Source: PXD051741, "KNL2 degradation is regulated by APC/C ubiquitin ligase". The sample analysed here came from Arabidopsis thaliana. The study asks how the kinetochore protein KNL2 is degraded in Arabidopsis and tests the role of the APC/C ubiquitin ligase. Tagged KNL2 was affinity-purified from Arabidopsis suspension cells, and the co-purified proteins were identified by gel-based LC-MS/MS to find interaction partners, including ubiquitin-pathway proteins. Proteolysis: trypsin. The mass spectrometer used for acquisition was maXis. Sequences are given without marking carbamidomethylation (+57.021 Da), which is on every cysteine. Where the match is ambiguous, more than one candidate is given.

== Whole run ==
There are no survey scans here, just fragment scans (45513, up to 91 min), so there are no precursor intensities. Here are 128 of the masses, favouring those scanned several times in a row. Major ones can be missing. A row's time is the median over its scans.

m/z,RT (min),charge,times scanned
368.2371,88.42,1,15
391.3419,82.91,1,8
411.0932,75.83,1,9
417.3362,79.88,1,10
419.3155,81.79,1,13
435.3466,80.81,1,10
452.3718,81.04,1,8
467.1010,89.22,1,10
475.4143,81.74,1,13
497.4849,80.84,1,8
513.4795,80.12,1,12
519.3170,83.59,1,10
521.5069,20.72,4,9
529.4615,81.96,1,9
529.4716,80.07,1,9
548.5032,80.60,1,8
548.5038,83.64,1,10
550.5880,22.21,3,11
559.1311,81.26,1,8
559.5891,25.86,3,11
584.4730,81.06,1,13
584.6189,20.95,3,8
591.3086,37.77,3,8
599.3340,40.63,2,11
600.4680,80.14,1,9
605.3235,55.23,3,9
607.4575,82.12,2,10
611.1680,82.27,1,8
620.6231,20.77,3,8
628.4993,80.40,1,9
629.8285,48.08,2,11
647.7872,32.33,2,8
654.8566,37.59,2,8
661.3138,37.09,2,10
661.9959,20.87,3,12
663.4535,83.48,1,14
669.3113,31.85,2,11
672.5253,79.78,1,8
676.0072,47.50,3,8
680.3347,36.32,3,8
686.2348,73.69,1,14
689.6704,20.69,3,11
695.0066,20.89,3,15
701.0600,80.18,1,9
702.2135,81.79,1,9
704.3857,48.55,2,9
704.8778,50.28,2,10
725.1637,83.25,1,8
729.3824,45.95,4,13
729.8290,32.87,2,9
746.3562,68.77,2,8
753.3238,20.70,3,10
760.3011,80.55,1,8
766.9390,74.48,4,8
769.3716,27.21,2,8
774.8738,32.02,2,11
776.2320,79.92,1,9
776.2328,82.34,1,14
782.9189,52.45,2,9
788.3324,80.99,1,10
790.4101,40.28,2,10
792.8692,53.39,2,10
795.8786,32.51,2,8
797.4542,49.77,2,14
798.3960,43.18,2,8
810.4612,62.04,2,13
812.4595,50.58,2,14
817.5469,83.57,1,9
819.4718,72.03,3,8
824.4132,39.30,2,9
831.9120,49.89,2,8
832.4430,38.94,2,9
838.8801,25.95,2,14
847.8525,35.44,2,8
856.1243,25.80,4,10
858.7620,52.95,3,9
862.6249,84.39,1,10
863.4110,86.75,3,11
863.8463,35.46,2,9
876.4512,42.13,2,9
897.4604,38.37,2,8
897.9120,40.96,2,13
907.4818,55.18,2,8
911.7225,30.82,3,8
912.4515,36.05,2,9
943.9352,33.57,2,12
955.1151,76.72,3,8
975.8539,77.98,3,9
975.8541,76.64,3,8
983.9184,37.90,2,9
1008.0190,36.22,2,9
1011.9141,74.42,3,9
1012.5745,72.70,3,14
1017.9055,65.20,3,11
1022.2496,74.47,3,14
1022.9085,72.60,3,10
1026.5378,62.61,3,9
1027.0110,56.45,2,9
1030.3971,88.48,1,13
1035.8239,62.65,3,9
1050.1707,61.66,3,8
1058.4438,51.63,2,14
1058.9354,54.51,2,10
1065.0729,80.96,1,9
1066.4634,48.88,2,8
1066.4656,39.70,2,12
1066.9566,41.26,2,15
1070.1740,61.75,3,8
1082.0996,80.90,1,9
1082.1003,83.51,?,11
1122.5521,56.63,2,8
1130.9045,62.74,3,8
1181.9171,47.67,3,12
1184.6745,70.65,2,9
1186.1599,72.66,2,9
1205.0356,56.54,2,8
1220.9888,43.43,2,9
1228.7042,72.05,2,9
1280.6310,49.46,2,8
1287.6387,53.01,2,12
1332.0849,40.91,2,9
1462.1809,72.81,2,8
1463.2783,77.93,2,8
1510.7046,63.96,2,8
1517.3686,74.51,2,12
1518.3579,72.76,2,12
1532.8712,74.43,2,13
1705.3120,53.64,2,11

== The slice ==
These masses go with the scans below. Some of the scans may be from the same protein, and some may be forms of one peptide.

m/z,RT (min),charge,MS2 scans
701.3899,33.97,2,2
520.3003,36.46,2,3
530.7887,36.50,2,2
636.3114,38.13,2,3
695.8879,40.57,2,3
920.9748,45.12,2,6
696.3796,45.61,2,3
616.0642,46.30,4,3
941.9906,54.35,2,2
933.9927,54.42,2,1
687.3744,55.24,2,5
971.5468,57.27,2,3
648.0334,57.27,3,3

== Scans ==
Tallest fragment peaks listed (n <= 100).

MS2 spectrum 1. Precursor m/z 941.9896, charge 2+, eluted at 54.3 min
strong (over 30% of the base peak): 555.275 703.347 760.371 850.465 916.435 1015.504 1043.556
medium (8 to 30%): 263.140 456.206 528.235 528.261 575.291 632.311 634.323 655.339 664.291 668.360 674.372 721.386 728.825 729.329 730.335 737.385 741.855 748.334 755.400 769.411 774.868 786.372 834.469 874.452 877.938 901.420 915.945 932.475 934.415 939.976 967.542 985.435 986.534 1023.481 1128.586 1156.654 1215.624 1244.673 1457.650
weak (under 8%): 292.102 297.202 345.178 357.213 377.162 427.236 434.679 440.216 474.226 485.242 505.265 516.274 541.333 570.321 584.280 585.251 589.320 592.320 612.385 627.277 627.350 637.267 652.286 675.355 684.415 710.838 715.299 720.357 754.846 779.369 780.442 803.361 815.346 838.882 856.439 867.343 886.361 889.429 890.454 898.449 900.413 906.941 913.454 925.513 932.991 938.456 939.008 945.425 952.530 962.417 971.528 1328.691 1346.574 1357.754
Annotation: y8 = 916.44 | y9 +V = 1015.50 | y10 +I = 1128.59 | y11 +S = 1215.62 | y12 +L = 1328.69 | b4 = 456.21 | b5 +V = 555.28 | b6 +L = 668.36 | b9 +SIV = 967.54 | y14-H2O++ = 769.41 | b7-H2O = 737.39 | b8-H2O = 850.47 | prec-H2O++ = 932.99
Proposed peptides:
1. [+42.0106]-VADQVLSIVPTDEDAIR (speculative, 35%)
Source protein: Signal recognition particle subunit SRP72 (At1g67680, Q9FXD4), if the peptide is right

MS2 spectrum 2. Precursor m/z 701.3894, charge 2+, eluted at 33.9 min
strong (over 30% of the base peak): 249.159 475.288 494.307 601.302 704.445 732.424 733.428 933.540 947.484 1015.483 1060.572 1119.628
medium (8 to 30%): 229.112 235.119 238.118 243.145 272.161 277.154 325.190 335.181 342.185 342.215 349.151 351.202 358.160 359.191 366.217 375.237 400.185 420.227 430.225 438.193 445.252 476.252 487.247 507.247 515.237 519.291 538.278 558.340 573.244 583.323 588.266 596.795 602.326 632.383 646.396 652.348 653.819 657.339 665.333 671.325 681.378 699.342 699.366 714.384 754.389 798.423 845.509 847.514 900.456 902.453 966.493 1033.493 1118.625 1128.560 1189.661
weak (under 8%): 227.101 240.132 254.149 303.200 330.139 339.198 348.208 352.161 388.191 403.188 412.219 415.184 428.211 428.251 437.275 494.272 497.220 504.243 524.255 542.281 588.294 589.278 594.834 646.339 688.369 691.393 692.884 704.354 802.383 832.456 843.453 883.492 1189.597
Annotation: y3 +CLK = 420.23 | y4 +V = 519.29 | y5 +L = 632.38 | y7 +EA = 832.46 | y8 +D = 947.48 | y9 +L = 1060.57 | y10++ +K = 594.83 | b3 +VNK = 342.22 | b6 +LDE = 699.37 | b8 +AL = 883.49 | b3-NH3 = 325.19 | prec-NH3++ = 692.88
Proposed peptides:
1. VNKLDEALVCLK (good, 90%)
Source protein: Signal recognition particle subunit SRP72 (At1g67680, Q9FXD4)

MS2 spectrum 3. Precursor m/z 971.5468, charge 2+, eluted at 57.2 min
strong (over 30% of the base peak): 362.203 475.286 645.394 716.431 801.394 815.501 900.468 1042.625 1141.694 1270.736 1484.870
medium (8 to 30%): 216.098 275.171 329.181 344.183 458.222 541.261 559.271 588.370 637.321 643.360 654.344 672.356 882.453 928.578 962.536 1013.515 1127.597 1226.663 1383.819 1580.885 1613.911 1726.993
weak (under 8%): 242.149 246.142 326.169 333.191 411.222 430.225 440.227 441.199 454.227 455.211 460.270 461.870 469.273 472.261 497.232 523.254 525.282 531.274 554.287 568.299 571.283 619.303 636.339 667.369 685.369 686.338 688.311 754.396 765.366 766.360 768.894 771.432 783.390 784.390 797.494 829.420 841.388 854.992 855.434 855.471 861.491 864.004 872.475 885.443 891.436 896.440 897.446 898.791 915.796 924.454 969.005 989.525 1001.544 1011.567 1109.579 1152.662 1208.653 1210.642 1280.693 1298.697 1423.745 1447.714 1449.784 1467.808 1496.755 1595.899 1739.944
Annotation: y3 +AGK = 275.17 | y4 +S = 362.20 | y5 +I = 475.29 | y6 +L = 588.37 | y7 +G = 645.39 | y8 +A = 716.43 | y9 +V = 815.50 | y10 +L = 928.58 | y11 +N = 1042.63 | y12 +V = 1141.69 | y13 +E = 1270.74 | y14 +L = 1383.82 | y15 +T = 1484.87 | y16 +E = 1613.91 | y17 +I = 1726.99 | y17++ = 864.00 | b2 +SQ = 216.10 | b3 +I = 329.18 | b4 +E = 458.22 | b5 +T = 559.27 | b6 +L = 672.36 | b7 +E = 801.39 | b8 +V = 900.47 | b10 +NL = 1127.60 | b11 +V = 1226.66 | b14 +AGL = 1467.81 | b15 +I = 1580.89 | y9-H2O = 797.49 | y16-H2O = 1595.90 | y17-H2O++ = 854.99 | b4-NH3 = 441.20 | b5-H2O = 541.26 | b6-H2O = 654.34 | b7-H2O = 783.39 | b8-H2O = 882.45 | b10-H2O = 1109.58 | b11-H2O = 1208.65 | b14-H2O = 1449.78 | a5 = 531.27 | a8 = 872.48 | prec-H2O++ = 962.54 | int(QI) = 242.15 | int(IET-H2O) = 326.17 | int(IET) = 344.18
Proposed peptides:
1. SQIETLEVNLVAGLISAGK (firm, 99%)
Source protein: Signal recognition particle subunit SRP72 (At1g67680, Q9FXD4)

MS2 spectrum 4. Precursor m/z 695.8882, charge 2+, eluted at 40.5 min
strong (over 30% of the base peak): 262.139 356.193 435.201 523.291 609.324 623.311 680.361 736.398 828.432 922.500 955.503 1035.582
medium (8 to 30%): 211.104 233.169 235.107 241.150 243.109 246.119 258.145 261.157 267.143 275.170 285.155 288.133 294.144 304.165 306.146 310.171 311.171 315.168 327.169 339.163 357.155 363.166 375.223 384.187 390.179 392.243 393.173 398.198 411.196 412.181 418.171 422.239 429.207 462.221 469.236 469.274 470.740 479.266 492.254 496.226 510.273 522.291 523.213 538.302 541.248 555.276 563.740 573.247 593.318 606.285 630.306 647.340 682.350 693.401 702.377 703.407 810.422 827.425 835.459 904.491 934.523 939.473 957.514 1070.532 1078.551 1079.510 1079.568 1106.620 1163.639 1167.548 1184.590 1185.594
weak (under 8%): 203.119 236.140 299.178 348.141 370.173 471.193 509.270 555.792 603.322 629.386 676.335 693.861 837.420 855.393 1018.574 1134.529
Annotation: y2 +QK = 275.17 | y3 +F = 422.24 | y4 +S = 509.27 | y5 +N = 623.31 | y6 +I = 736.40 | y7 +V = 835.46 | y8 +S = 922.50 | y9 +L = 1035.58 | y10 +A = 1106.62 | y11 +G = 1163.64 | b3 +ING = 285.16 | b4 +A = 356.19 | b5 +L = 469.27 | y2-NH3 = 258.15 | y5-NH3 = 606.29 | y8-H2O = 904.49 | b2-NH3 = 211.10 | b3-H2O = 267.14 | b4-NH3 = 339.16 | b6-H2O = 538.30 | int(NGA) = 243.11 | int(INS) = 315.17 | int(SFQ) = 363.17
Proposed peptides:
1. INGALSVINSFQK (firm, 99%)
Source protein: Signal recognition particle subunit SRP72 (At1g67680, Q9FXD4)

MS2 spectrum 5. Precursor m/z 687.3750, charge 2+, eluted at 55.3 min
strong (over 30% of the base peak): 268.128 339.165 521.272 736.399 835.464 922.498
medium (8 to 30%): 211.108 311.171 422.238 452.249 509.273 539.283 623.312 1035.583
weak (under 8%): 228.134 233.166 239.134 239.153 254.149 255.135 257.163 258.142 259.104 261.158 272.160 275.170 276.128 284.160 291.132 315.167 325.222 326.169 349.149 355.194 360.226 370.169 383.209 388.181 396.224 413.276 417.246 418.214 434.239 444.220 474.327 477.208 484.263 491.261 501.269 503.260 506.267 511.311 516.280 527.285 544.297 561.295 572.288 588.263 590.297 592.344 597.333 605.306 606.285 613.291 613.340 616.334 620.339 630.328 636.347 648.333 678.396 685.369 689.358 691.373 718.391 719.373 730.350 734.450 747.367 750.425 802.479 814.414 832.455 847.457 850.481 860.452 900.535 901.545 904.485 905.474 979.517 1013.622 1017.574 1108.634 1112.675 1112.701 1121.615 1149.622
Against scan 4, the neutral mass is about 17.03 Da lighter. Shared peaks include that scan's y2, y3, y4, y5, y6, y7, y8 and y9. Moved by the same mass: that scan's b3 to 268.13, b4 to 339.17, b5 to 452.25.
Annotation: y2 +QK = 275.17 | y3 +F = 422.24 | y4 +S = 509.27 | y5 +N = 623.31 | y6 +I = 736.40 | y7 +V = 835.46 | y8 +S = 922.50 | y9 +L = 1035.58 | b2 +IN[-17.0265] = 211.11 | b3 +G = 268.13 | b4 +A = 339.17 | b5 +L = 452.25 | b6 +S = 539.28 | y2-H2O = 257.16 | y2-NH3 = 258.14 | y4-H2O = 491.26 | y5-H2O = 605.31 | y5-NH3 = 606.29 | y6-H2O = 718.39 | y6-NH3 = 719.37 | y8-H2O = 904.49 | y8-NH3 = 905.47 | y9-H2O = 1017.57 | b5-H2O = 434.24 | b6-H2O = 521.27 | b7-H2O = 620.34 | b9-H2O = 847.46 | a4 = 311.17 | int(IN) = 228.13 | int(ALS-H2O) = 254.15 | int(ALS) = 272.16 | int(INS) = 315.17 | int(NSF) = 349.15 | int(LSVI) = 413.28 | int(NSFQ) = 477.21
Proposed peptides:
1. IN[-17.0265]GALSVINSFQK (fair, 70%)
Source protein: Signal recognition particle subunit SRP72 (At1g67680, Q9FXD4), if the peptide is right

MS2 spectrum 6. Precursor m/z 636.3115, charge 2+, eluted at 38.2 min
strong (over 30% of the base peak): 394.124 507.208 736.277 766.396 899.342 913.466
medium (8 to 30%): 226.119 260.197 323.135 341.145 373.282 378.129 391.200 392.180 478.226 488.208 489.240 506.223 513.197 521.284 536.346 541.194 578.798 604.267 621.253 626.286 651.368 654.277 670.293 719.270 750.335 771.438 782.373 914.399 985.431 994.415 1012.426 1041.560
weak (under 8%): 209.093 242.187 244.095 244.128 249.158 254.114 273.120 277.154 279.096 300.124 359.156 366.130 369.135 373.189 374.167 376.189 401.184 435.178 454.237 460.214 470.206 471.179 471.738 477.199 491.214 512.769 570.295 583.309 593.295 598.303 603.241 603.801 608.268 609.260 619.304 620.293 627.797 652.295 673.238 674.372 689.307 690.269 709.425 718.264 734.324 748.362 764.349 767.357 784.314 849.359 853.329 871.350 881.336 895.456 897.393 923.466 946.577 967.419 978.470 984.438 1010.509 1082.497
Annotation: y2 +IK = 260.20 | y3 +L = 373.28 | y4 +Y = 536.35 | y5 +D = 651.37 | y6 +D = 766.40 | y7 +F = 913.47 | y8 +K = 1041.56 | y8++ = 521.28 | y9++ +D = 578.80 | b3 +DDK = 359.16 | b4 +F = 506.22 | b5 +D = 621.25 | b6 +D = 736.28 | b7 +Y = 899.34 | b8 +L = 1012.43 | y2-H2O = 242.19 | y7-H2O = 895.46 | y8-NH3++ = 512.77 | b3-H2O = 341.15 | b4-H2O = 488.21 | b5-H2O = 603.24 | b6-H2O = 718.26 | b7-H2O = 881.34 | b8-H2O = 994.42 | a7 = 871.35 | prec-NH3++ = 627.80 | int(DK) = 244.13 | int(YL-CO) = 249.16 | int(YL) = 277.15 | int(DY) = 279.10 | int(FDD) = 378.13 | int(DKF) = 391.20 | int(DYL) = 392.18 | int(DDY) = 394.12 | int(DDYL) = 507.21 | int(FDDY) = 541.19
Proposed peptides:
1. DDKFDDYLIK (firm, 99%)
Source protein: Signal recognition particle subunit SRP72 (At1g67680, Q9FXD4)

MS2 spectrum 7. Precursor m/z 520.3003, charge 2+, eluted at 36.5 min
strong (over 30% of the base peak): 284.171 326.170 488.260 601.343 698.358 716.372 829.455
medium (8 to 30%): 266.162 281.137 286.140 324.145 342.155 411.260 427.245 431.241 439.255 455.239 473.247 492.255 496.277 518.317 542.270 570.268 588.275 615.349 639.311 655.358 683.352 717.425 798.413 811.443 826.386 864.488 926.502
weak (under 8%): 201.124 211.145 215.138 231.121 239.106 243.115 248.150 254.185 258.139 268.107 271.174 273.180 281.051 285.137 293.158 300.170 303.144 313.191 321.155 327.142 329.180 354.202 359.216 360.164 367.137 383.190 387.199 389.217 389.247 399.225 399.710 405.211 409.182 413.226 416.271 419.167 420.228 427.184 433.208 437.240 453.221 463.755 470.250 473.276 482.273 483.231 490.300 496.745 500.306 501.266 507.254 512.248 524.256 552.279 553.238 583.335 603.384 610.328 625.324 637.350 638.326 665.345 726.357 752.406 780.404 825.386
Annotation: y2 +HK = 284.17 | y3 +F = 431.24 | y4 +G = 488.26 | y5 +L = 601.34 | y6 +D = 716.37 | y7 +I = 829.46 | y8 +P = 926.50 | y8++ = 463.76 | b2 +LP = 211.15 | b4 +ID = 439.26 | y2-H2O = 266.16 | y3-H2O = 413.23 | y4-H2O = 470.25 | y6-H2O = 698.36 | y7-H2O = 811.44 | y8-NH3++ = 455.24 | a4 = 411.26 | int(DLG) = 286.14 | int(PID) = 326.17 | int(GFH) = 342.16 | int(IDLG) = 399.23 | int(DLGF) = 433.21 | int(PIDLG) = 496.28
Proposed peptides:
1. LPIDLGFHK (firm, 99%)
Source protein: Signal recognition particle subunit SRP72 (At1g67680, Q9FXD4)

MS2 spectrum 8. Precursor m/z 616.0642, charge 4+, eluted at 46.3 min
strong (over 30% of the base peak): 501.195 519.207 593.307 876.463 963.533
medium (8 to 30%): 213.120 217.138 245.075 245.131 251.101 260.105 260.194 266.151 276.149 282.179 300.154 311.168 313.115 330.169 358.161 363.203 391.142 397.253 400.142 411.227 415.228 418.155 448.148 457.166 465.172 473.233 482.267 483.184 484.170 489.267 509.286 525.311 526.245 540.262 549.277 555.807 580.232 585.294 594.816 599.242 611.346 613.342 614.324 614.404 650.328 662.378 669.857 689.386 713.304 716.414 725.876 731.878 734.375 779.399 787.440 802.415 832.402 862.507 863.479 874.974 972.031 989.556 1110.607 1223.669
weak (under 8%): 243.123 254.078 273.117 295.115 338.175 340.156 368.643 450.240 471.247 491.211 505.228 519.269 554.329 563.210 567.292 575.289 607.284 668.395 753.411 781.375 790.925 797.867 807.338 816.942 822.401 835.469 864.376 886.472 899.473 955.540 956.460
Annotation: y2 +IK = 260.19 | y3 +H = 397.25 | y4 +Q = 525.31 | y5 +H = 662.38 | y8 +TSL = 963.53 | y8++ = 482.27 | y9 +F = 1110.61 | y9++ = 555.81 | y10 +L = 1223.67 | y11++ +D = 669.86 | y12++ +E = 734.38 | y13++ +I = 790.93 | y15++ +PA = 874.97 | y17++ +PP = 972.03 | b4 = 391.14 | b5 +Q = 519.21 | b7 +PP = 713.30 | y12-NH3++ = 725.88 | b5-H2O = 501.20 | b6-NH3 = 599.24 | b9-NH3 = 864.38 | int(PPA) = 266.15 | int(PAI) = 282.18 | int(IED) = 358.16 | int(PPPA) = 363.20 | int(SN[+0.9840]SQ) = 418.16 | int(EDLF) = 505.23 | int(PAIED) = 526.25
Proposed peptides:
1. TSN[+0.9840]SQPPPAIEDLFTSLHQHIK (good, 95%)
Source protein: Signal recognition particle subunit SRP72 (At1g67680, Q9FXD4)

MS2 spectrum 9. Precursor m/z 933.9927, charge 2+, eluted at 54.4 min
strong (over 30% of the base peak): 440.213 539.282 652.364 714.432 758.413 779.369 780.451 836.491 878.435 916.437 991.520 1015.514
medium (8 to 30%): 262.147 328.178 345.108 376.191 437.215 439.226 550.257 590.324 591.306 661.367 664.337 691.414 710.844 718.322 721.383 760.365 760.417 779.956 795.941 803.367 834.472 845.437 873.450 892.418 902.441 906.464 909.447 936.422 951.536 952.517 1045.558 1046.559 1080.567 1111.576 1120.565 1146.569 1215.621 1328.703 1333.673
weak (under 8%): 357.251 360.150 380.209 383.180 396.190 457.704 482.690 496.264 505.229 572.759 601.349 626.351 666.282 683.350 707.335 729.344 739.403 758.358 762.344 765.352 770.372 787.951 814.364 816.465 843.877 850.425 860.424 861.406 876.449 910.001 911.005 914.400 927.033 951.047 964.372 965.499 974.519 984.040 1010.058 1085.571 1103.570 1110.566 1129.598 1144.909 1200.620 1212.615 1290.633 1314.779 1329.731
Annotation: y8 = 916.44 | y9 +V = 1015.51 | y11 +SI = 1215.62 | y12 +L = 1328.70 | b4 = 440.21 | b5 +V = 539.28 | b6 +L = 652.36 | b7 +S = 739.40 | y10-H2O = 1110.57 | b7-H2O = 721.38 | b8-H2O = 834.47
Proposed peptides:
1. [+26.0157]-VADQVLSIVPTDEDAIR (speculative, 35%)
Source protein: Signal recognition particle subunit SRP72 (At1g67680, Q9FXD4), if the peptide is right

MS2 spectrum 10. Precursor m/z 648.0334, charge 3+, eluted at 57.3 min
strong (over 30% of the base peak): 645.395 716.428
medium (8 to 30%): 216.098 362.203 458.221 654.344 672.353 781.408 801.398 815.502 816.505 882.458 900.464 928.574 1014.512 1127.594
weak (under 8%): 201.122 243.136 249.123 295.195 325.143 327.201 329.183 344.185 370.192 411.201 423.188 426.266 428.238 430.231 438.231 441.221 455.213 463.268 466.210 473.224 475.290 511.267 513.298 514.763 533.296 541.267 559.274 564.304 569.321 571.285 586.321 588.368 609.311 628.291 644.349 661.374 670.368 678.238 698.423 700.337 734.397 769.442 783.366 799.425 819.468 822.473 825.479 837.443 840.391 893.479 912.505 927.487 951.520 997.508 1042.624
The same neutral mass as scan 3, in a different charge state and at about the same time. The peaks in common include that scan's y4, y5, y6, y7, y8, y9, y10 and y11.
Annotation: y4 = 362.20 | y5 +I = 475.29 | y6 +L = 588.37 | y7 +G = 645.40 | y8 +A = 716.43 | y9 +V = 815.50 | y10 +L = 928.57 | y11 +N = 1042.62 | b2 +SQ = 216.10 | b3 +I = 329.18 | b4 +E = 458.22 | b5 +T = 559.27 | b6 +L = 672.35 | b7 +E = 801.40 | b8 +V = 900.46 | b9 +N = 1014.51 | b10 +L = 1127.59 | y8-H2O = 698.42 | y11-NH3++ = 513.30 | b5-H2O = 541.27 | b6-H2O = 654.34 | b8-H2O = 882.46 | a4 = 430.23 | int(IS) = 201.12 | int(IE) = 243.14 | int(VNL) = 327.20 | int(ETLE) = 473.22
Proposed peptides:
1. SQIETLEVNLVAGLISAGK (firm, 99%)
Source protein: Signal recognition particle subunit SRP72 (At1g67680, Q9FXD4)

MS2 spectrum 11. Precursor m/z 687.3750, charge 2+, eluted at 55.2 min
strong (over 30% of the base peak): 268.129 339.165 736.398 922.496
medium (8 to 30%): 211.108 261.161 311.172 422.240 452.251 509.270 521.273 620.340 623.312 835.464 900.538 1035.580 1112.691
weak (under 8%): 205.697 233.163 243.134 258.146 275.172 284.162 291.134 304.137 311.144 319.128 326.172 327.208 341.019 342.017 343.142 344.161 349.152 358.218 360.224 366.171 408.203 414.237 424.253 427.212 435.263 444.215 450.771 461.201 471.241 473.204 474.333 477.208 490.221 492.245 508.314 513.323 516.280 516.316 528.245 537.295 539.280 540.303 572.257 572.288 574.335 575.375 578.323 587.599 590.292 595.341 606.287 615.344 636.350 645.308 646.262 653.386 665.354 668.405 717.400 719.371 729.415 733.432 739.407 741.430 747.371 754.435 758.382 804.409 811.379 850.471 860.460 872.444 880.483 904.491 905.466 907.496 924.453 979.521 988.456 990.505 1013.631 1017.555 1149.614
Compared with scan 4, this peptide measures about 17.03 Da lighter. The peaks in common include scan 4's y2, y3, y4, y5, y6, y7, y8 and y9. Moved by the same mass: scan 4's b3 to 268.13, b4 to 339.17, b5 to 452.25.
Annotation: y2 +QK = 275.17 | y3 +F = 422.24 | y4 +S = 509.27 | y5 +N = 623.31 | y6 +I = 736.40 | y7 +V = 835.46 | y8 +S = 922.50 | y9 +L = 1035.58 | b2 +IN[-17.0265] = 211.11 | b3 +G = 268.13 | b4 +A = 339.17 | b5 +L = 452.25 | b6 +S = 539.28 | y2-NH3 = 258.15 | y4-NH3 = 492.25 | y5-NH3 = 606.29 | y6-NH3 = 719.37 | y8-H2O = 904.49 | y8-NH3 = 905.47 | b6-H2O = 521.27 | b7-H2O = 620.34 | a4 = 311.17 | a5 = 424.25 | int(NSF) = 349.15 | int(SVIN) = 414.24 | int(NSFQ) = 477.21
Proposed peptides:
1. IN[-17.0265]GALSVINSFQK (fair, 70%)
Source protein: Signal recognition particle subunit SRP72 (At1g67680, Q9FXD4), if the peptide is right

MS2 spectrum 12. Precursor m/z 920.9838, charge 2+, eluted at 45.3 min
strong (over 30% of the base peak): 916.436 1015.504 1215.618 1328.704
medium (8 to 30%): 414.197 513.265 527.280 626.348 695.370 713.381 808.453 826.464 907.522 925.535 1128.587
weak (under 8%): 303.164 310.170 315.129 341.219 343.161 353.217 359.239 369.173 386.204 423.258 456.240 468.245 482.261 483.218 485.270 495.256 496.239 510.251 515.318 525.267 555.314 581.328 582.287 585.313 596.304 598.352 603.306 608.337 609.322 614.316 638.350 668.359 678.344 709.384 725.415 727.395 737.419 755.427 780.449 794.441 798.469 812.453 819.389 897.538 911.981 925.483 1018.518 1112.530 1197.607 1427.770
Annotation: y3 +AIR = 359.24 | y5 +ED = 603.31 | y7 +TD = 819.39 | y8 +P = 916.44 | y9 +V = 1015.50 | y10 +I = 1128.59 | y11 +S = 1215.62 | y12 +L = 1328.70 | y13 +V = 1427.77 | b4 = 414.20 | b5 +V = 513.27 | b6 +L = 626.35 | b7 +S = 713.38 | b8 +I = 826.46 | b9 +V = 925.54 | y11-H2O = 1197.61 | b5-H2O = 495.26 | b5-NH3 = 496.24 | b6-H2O = 608.34 | b6-NH3 = 609.32 | b7-H2O = 695.37 | b8-H2O = 808.45 | b9-H2O = 907.52 | a4 = 386.20 | a5 = 485.27 | a6 = 598.35 | a8 = 798.47 | a9 = 897.54 | prec-H2O++ = 911.98 | int(ADQ) = 315.13 | int(QVL) = 341.22 | int(DQV) = 343.16
Proposed peptides:
1. VADQVLSIVPTDEDAIR (firm, 99%)
Source protein: Signal recognition particle subunit SRP72 (At1g67680, Q9FXD4)

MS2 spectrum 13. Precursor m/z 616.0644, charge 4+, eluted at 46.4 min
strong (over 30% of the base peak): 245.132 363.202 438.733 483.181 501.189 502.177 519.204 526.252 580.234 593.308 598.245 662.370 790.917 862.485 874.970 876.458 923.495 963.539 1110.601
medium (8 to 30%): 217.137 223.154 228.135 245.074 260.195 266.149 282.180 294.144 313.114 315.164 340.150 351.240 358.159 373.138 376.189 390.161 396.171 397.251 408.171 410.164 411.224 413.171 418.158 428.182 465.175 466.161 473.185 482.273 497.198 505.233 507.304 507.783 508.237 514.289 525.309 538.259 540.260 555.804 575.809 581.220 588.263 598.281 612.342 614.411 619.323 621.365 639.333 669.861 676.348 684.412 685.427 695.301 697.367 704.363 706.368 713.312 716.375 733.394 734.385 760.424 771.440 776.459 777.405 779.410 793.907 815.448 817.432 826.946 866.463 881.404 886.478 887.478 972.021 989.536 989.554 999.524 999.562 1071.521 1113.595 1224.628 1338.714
The same precursor as scan 8 and at about the same time. Shared peaks include that scan's y8++, y9, y9++, y11++, y12++, y13++, y15++ and y17++.
Annotation: y2 +IK = 260.20 | y3 +H = 397.25 | y4 +Q = 525.31 | y5 +H = 662.37 | y7 +SL = 862.49 | y8 +T = 963.54 | y8++ = 482.27 | y9 +F = 1110.60 | y9++ = 555.80 | y10++ +L = 612.34 | y11 +D = 1338.71 | y11++ = 669.86 | y12++ +E = 734.39 | y13++ +I = 790.92 | y15++ +PA = 874.97 | y16++ +P = 923.50 | y17++ +P = 972.02 | b5 = 519.20 | b7 +PP = 713.31 | b9 +PA = 881.40 | y4-H2O = 507.30 | y14-H2O++ = 817.43 | y15-NH3++ = 866.46 | b4-H2O = 373.14 | b5-H2O = 501.19 | b5-NH3 = 502.18 | b6-H2O = 598.25 | b7-H2O = 695.30 | int(PPA) = 266.15 | int(PAI) = 282.18 | int(IED-H2O) = 340.15 | int(IED) = 358.16 | int(PPPA) = 363.20 | int(PAIE) = 411.22 | int(SN[+0.9840]SQ) = 418.16 | int(PAIED) = 526.25 | int(PAIEDL) = 639.33
Proposed peptides:
1. TSN[+0.9840]SQPPPAIEDLFTSLHQHIK (tentative, 60%)
2. TSNSQ[+0.9840]PPPAIEDLFTSLHQHIK (speculative, 35%)
The doubt is over which residue is modified.
Source protein: Signal recognition particle subunit SRP72 (At1g67680, Q9FXD4)

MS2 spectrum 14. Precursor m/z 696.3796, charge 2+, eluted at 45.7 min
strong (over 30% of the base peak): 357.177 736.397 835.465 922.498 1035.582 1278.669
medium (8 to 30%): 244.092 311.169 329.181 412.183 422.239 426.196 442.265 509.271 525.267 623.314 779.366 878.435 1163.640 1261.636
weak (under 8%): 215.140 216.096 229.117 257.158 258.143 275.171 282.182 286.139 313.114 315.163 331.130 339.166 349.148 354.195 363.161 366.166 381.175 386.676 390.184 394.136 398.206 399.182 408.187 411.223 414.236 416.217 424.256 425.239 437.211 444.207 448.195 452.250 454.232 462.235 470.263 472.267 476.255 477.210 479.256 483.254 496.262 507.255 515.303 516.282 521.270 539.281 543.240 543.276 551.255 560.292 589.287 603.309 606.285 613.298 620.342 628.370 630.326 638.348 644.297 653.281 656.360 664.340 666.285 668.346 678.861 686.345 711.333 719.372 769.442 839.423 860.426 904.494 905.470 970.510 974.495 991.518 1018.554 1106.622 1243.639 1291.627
Relative to scan 4, the neutral mass is about 0.98 Da heavier. Recurring here: scan 4's y4, y5, y6, y7, y8, y9, y10 and y11. Shifted by that mass: that scan's b3 to 286.14, b4 to 357.18, b5 to 470.26.
Annotation: y2 +QK = 275.17 | y3 +F = 422.24 | y4 +S = 509.27 | y5 +N = 623.31 | y6 +I = 736.40 | y7 +V = 835.47 | y8 +S = 922.50 | y9 +L = 1035.58 | y10 +A = 1106.62 | y11 +G = 1163.64 | y12 +N[+0.9840] = 1278.67 | b2 +IN[+0.9840] = 229.12 | b3 +G = 286.14 | b4 +A = 357.18 | b5 +L = 470.26 | b7 +SV = 656.36 | b8 +I = 769.44 | b10 +NS = 970.51 | y2-H2O = 257.16 | y5-NH3 = 606.29 | y6-NH3 = 719.37 | y8-H2O = 904.49 | y8-NH3 = 905.47 | y9-NH3 = 1018.55 | y12-NH3 = 1261.64 | b4-H2O = 339.17 | b5-H2O = 452.25 | b6-H2O = 539.28 | b7-H2O = 638.35 | a3 = 258.14 | a4 = 329.18 | a5 = 442.27 | a7 = 628.37 | int(N[+0.9840]GA) = 244.09 | int(NSF) = 349.15 | int(SVIN) = 414.24 | int(INSF) = 462.24 | int(NSFQ) = 477.21
Proposed peptides:
1. IN[+0.9840]GALSVINSFQK (firm, 99%)
Source protein: Signal recognition particle subunit SRP72 (At1g67680, Q9FXD4)

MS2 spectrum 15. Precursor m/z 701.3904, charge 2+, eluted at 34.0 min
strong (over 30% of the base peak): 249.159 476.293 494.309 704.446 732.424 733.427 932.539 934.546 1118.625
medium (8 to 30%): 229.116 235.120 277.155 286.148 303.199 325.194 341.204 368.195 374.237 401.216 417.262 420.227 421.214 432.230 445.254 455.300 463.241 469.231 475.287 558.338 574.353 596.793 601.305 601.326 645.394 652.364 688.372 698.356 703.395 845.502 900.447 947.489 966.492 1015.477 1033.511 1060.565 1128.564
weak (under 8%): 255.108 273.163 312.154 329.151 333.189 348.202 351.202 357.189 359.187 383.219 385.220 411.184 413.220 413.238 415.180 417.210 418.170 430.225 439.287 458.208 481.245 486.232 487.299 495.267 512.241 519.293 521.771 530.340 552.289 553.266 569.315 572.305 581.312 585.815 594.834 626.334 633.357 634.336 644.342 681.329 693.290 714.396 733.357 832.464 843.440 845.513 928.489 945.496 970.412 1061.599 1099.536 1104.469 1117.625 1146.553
Same precursor as scan 2 and at about the same time. Shared peaks include that scan's y3, y4, y7, y8, y9 and y10++.
Annotation: y3 +CLK = 420.23 | y4 +V = 519.29 | y7 +EAL = 832.46 | y8 +D = 947.49 | y9 +L = 1060.57 | y10++ +K = 594.83 | b4 = 455.30
Proposed peptides:
1. VNKLDEALVCLK (good, 90%)
Source protein: Signal recognition particle subunit SRP72 (At1g67680, Q9FXD4)

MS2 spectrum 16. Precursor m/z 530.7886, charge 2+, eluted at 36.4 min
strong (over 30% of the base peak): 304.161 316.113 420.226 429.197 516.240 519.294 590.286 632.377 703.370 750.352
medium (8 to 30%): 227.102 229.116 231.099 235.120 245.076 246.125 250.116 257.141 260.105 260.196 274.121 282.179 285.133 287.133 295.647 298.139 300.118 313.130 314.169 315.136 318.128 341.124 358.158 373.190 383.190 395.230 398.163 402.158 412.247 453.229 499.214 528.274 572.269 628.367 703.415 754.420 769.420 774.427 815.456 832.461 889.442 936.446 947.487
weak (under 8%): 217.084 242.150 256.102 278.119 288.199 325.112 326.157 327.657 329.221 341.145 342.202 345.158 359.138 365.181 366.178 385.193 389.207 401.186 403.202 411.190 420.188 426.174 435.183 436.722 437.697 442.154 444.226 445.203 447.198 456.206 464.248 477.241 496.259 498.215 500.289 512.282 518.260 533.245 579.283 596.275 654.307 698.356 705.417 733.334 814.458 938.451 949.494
Compared with scan 2, this peptide measures about 341.20 Da lighter. Shared peaks include that scan's y3, y4, y5, y7 and y8. Moved by the same mass: scan 2's b6 to 358.16 (b3 here).
Annotation: y2 +LK = 260.20 | y3 +C = 420.23 | y4 +V = 519.29 | y5 +L = 632.38 | y6 +A = 703.42 | y7 +E = 832.46 | y8 +D = 947.49 | b2 +LD = 229.12 | b3 +E = 358.16 | b4 +A = 429.20 | y3-NH3 = 403.20 | b4-H2O = 411.19 | int(EAL) = 314.17 | int(DEA) = 316.11 | int(LVC) = 373.19 | int(ALVC) = 444.23
Proposed peptides:
1. LDEALVCLK (firm, 99%)
Source protein: Signal recognition particle subunit SRP72 (At1g67680, Q9FXD4)

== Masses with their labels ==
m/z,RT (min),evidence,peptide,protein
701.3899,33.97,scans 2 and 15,VNKLDEALVCLK,Signal recognition particle subunit SRP72 (Q9FXD4)
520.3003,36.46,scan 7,LPIDLGFHK,Signal recognition particle subunit SRP72 (Q9FXD4)
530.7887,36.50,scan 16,LDEALVCLK,Signal recognition particle subunit SRP72 (Q9FXD4)
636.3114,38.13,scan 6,DDKFDDYLIK,Signal recognition particle subunit SRP72 (Q9FXD4)
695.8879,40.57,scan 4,INGALSVINSFQK,Signal recognition particle subunit SRP72 (Q9FXD4)
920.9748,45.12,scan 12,VADQVLSIVPTDEDAIR,Signal recognition particle subunit SRP72 (Q9FXD4)
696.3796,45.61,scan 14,IN[+0.9840]GALSVINSFQK,Signal recognition particle subunit SRP72 (Q9FXD4)
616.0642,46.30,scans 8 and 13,TSN[+0.9840]SQPPPAIEDLFTSLHQHIK,Signal recognition particle subunit SRP72 (Q9FXD4)
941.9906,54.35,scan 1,[+42.0106]-VADQVLSIVPTDEDAIR (only a guess),"Signal recognition particle subunit SRP72 (Q9FXD4), if the peptide is right"
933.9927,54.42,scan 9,[+26.0157]-VADQVLSIVPTDEDAIR (only a guess),"Signal recognition particle subunit SRP72 (Q9FXD4), if the peptide is right"
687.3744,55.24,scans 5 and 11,IN[-17.0265]GALSVINSFQK (uncertain),"Signal recognition particle subunit SRP72 (Q9FXD4), if the peptide is right"
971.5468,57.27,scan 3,SQIETLEVNLVAGLISAGK,Signal recognition particle subunit SRP72 (Q9FXD4)
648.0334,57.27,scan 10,SQIETLEVNLVAGLISAGK,Signal recognition particle subunit SRP72 (Q9FXD4)

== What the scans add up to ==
- Scans 2, 3, 4, 6, 7, 8, 10, 12, 13, 14, 15 and 16: 8 peptides of Signal recognition particle subunit SRP72 (At1g67680, Q9FXD4). These scans cover residues 11-32, 42-58, 67-76, 80-101, 108-119 and 154-172 of its 664 residues. Scans 1, 5, 9 and 11 may belong here too.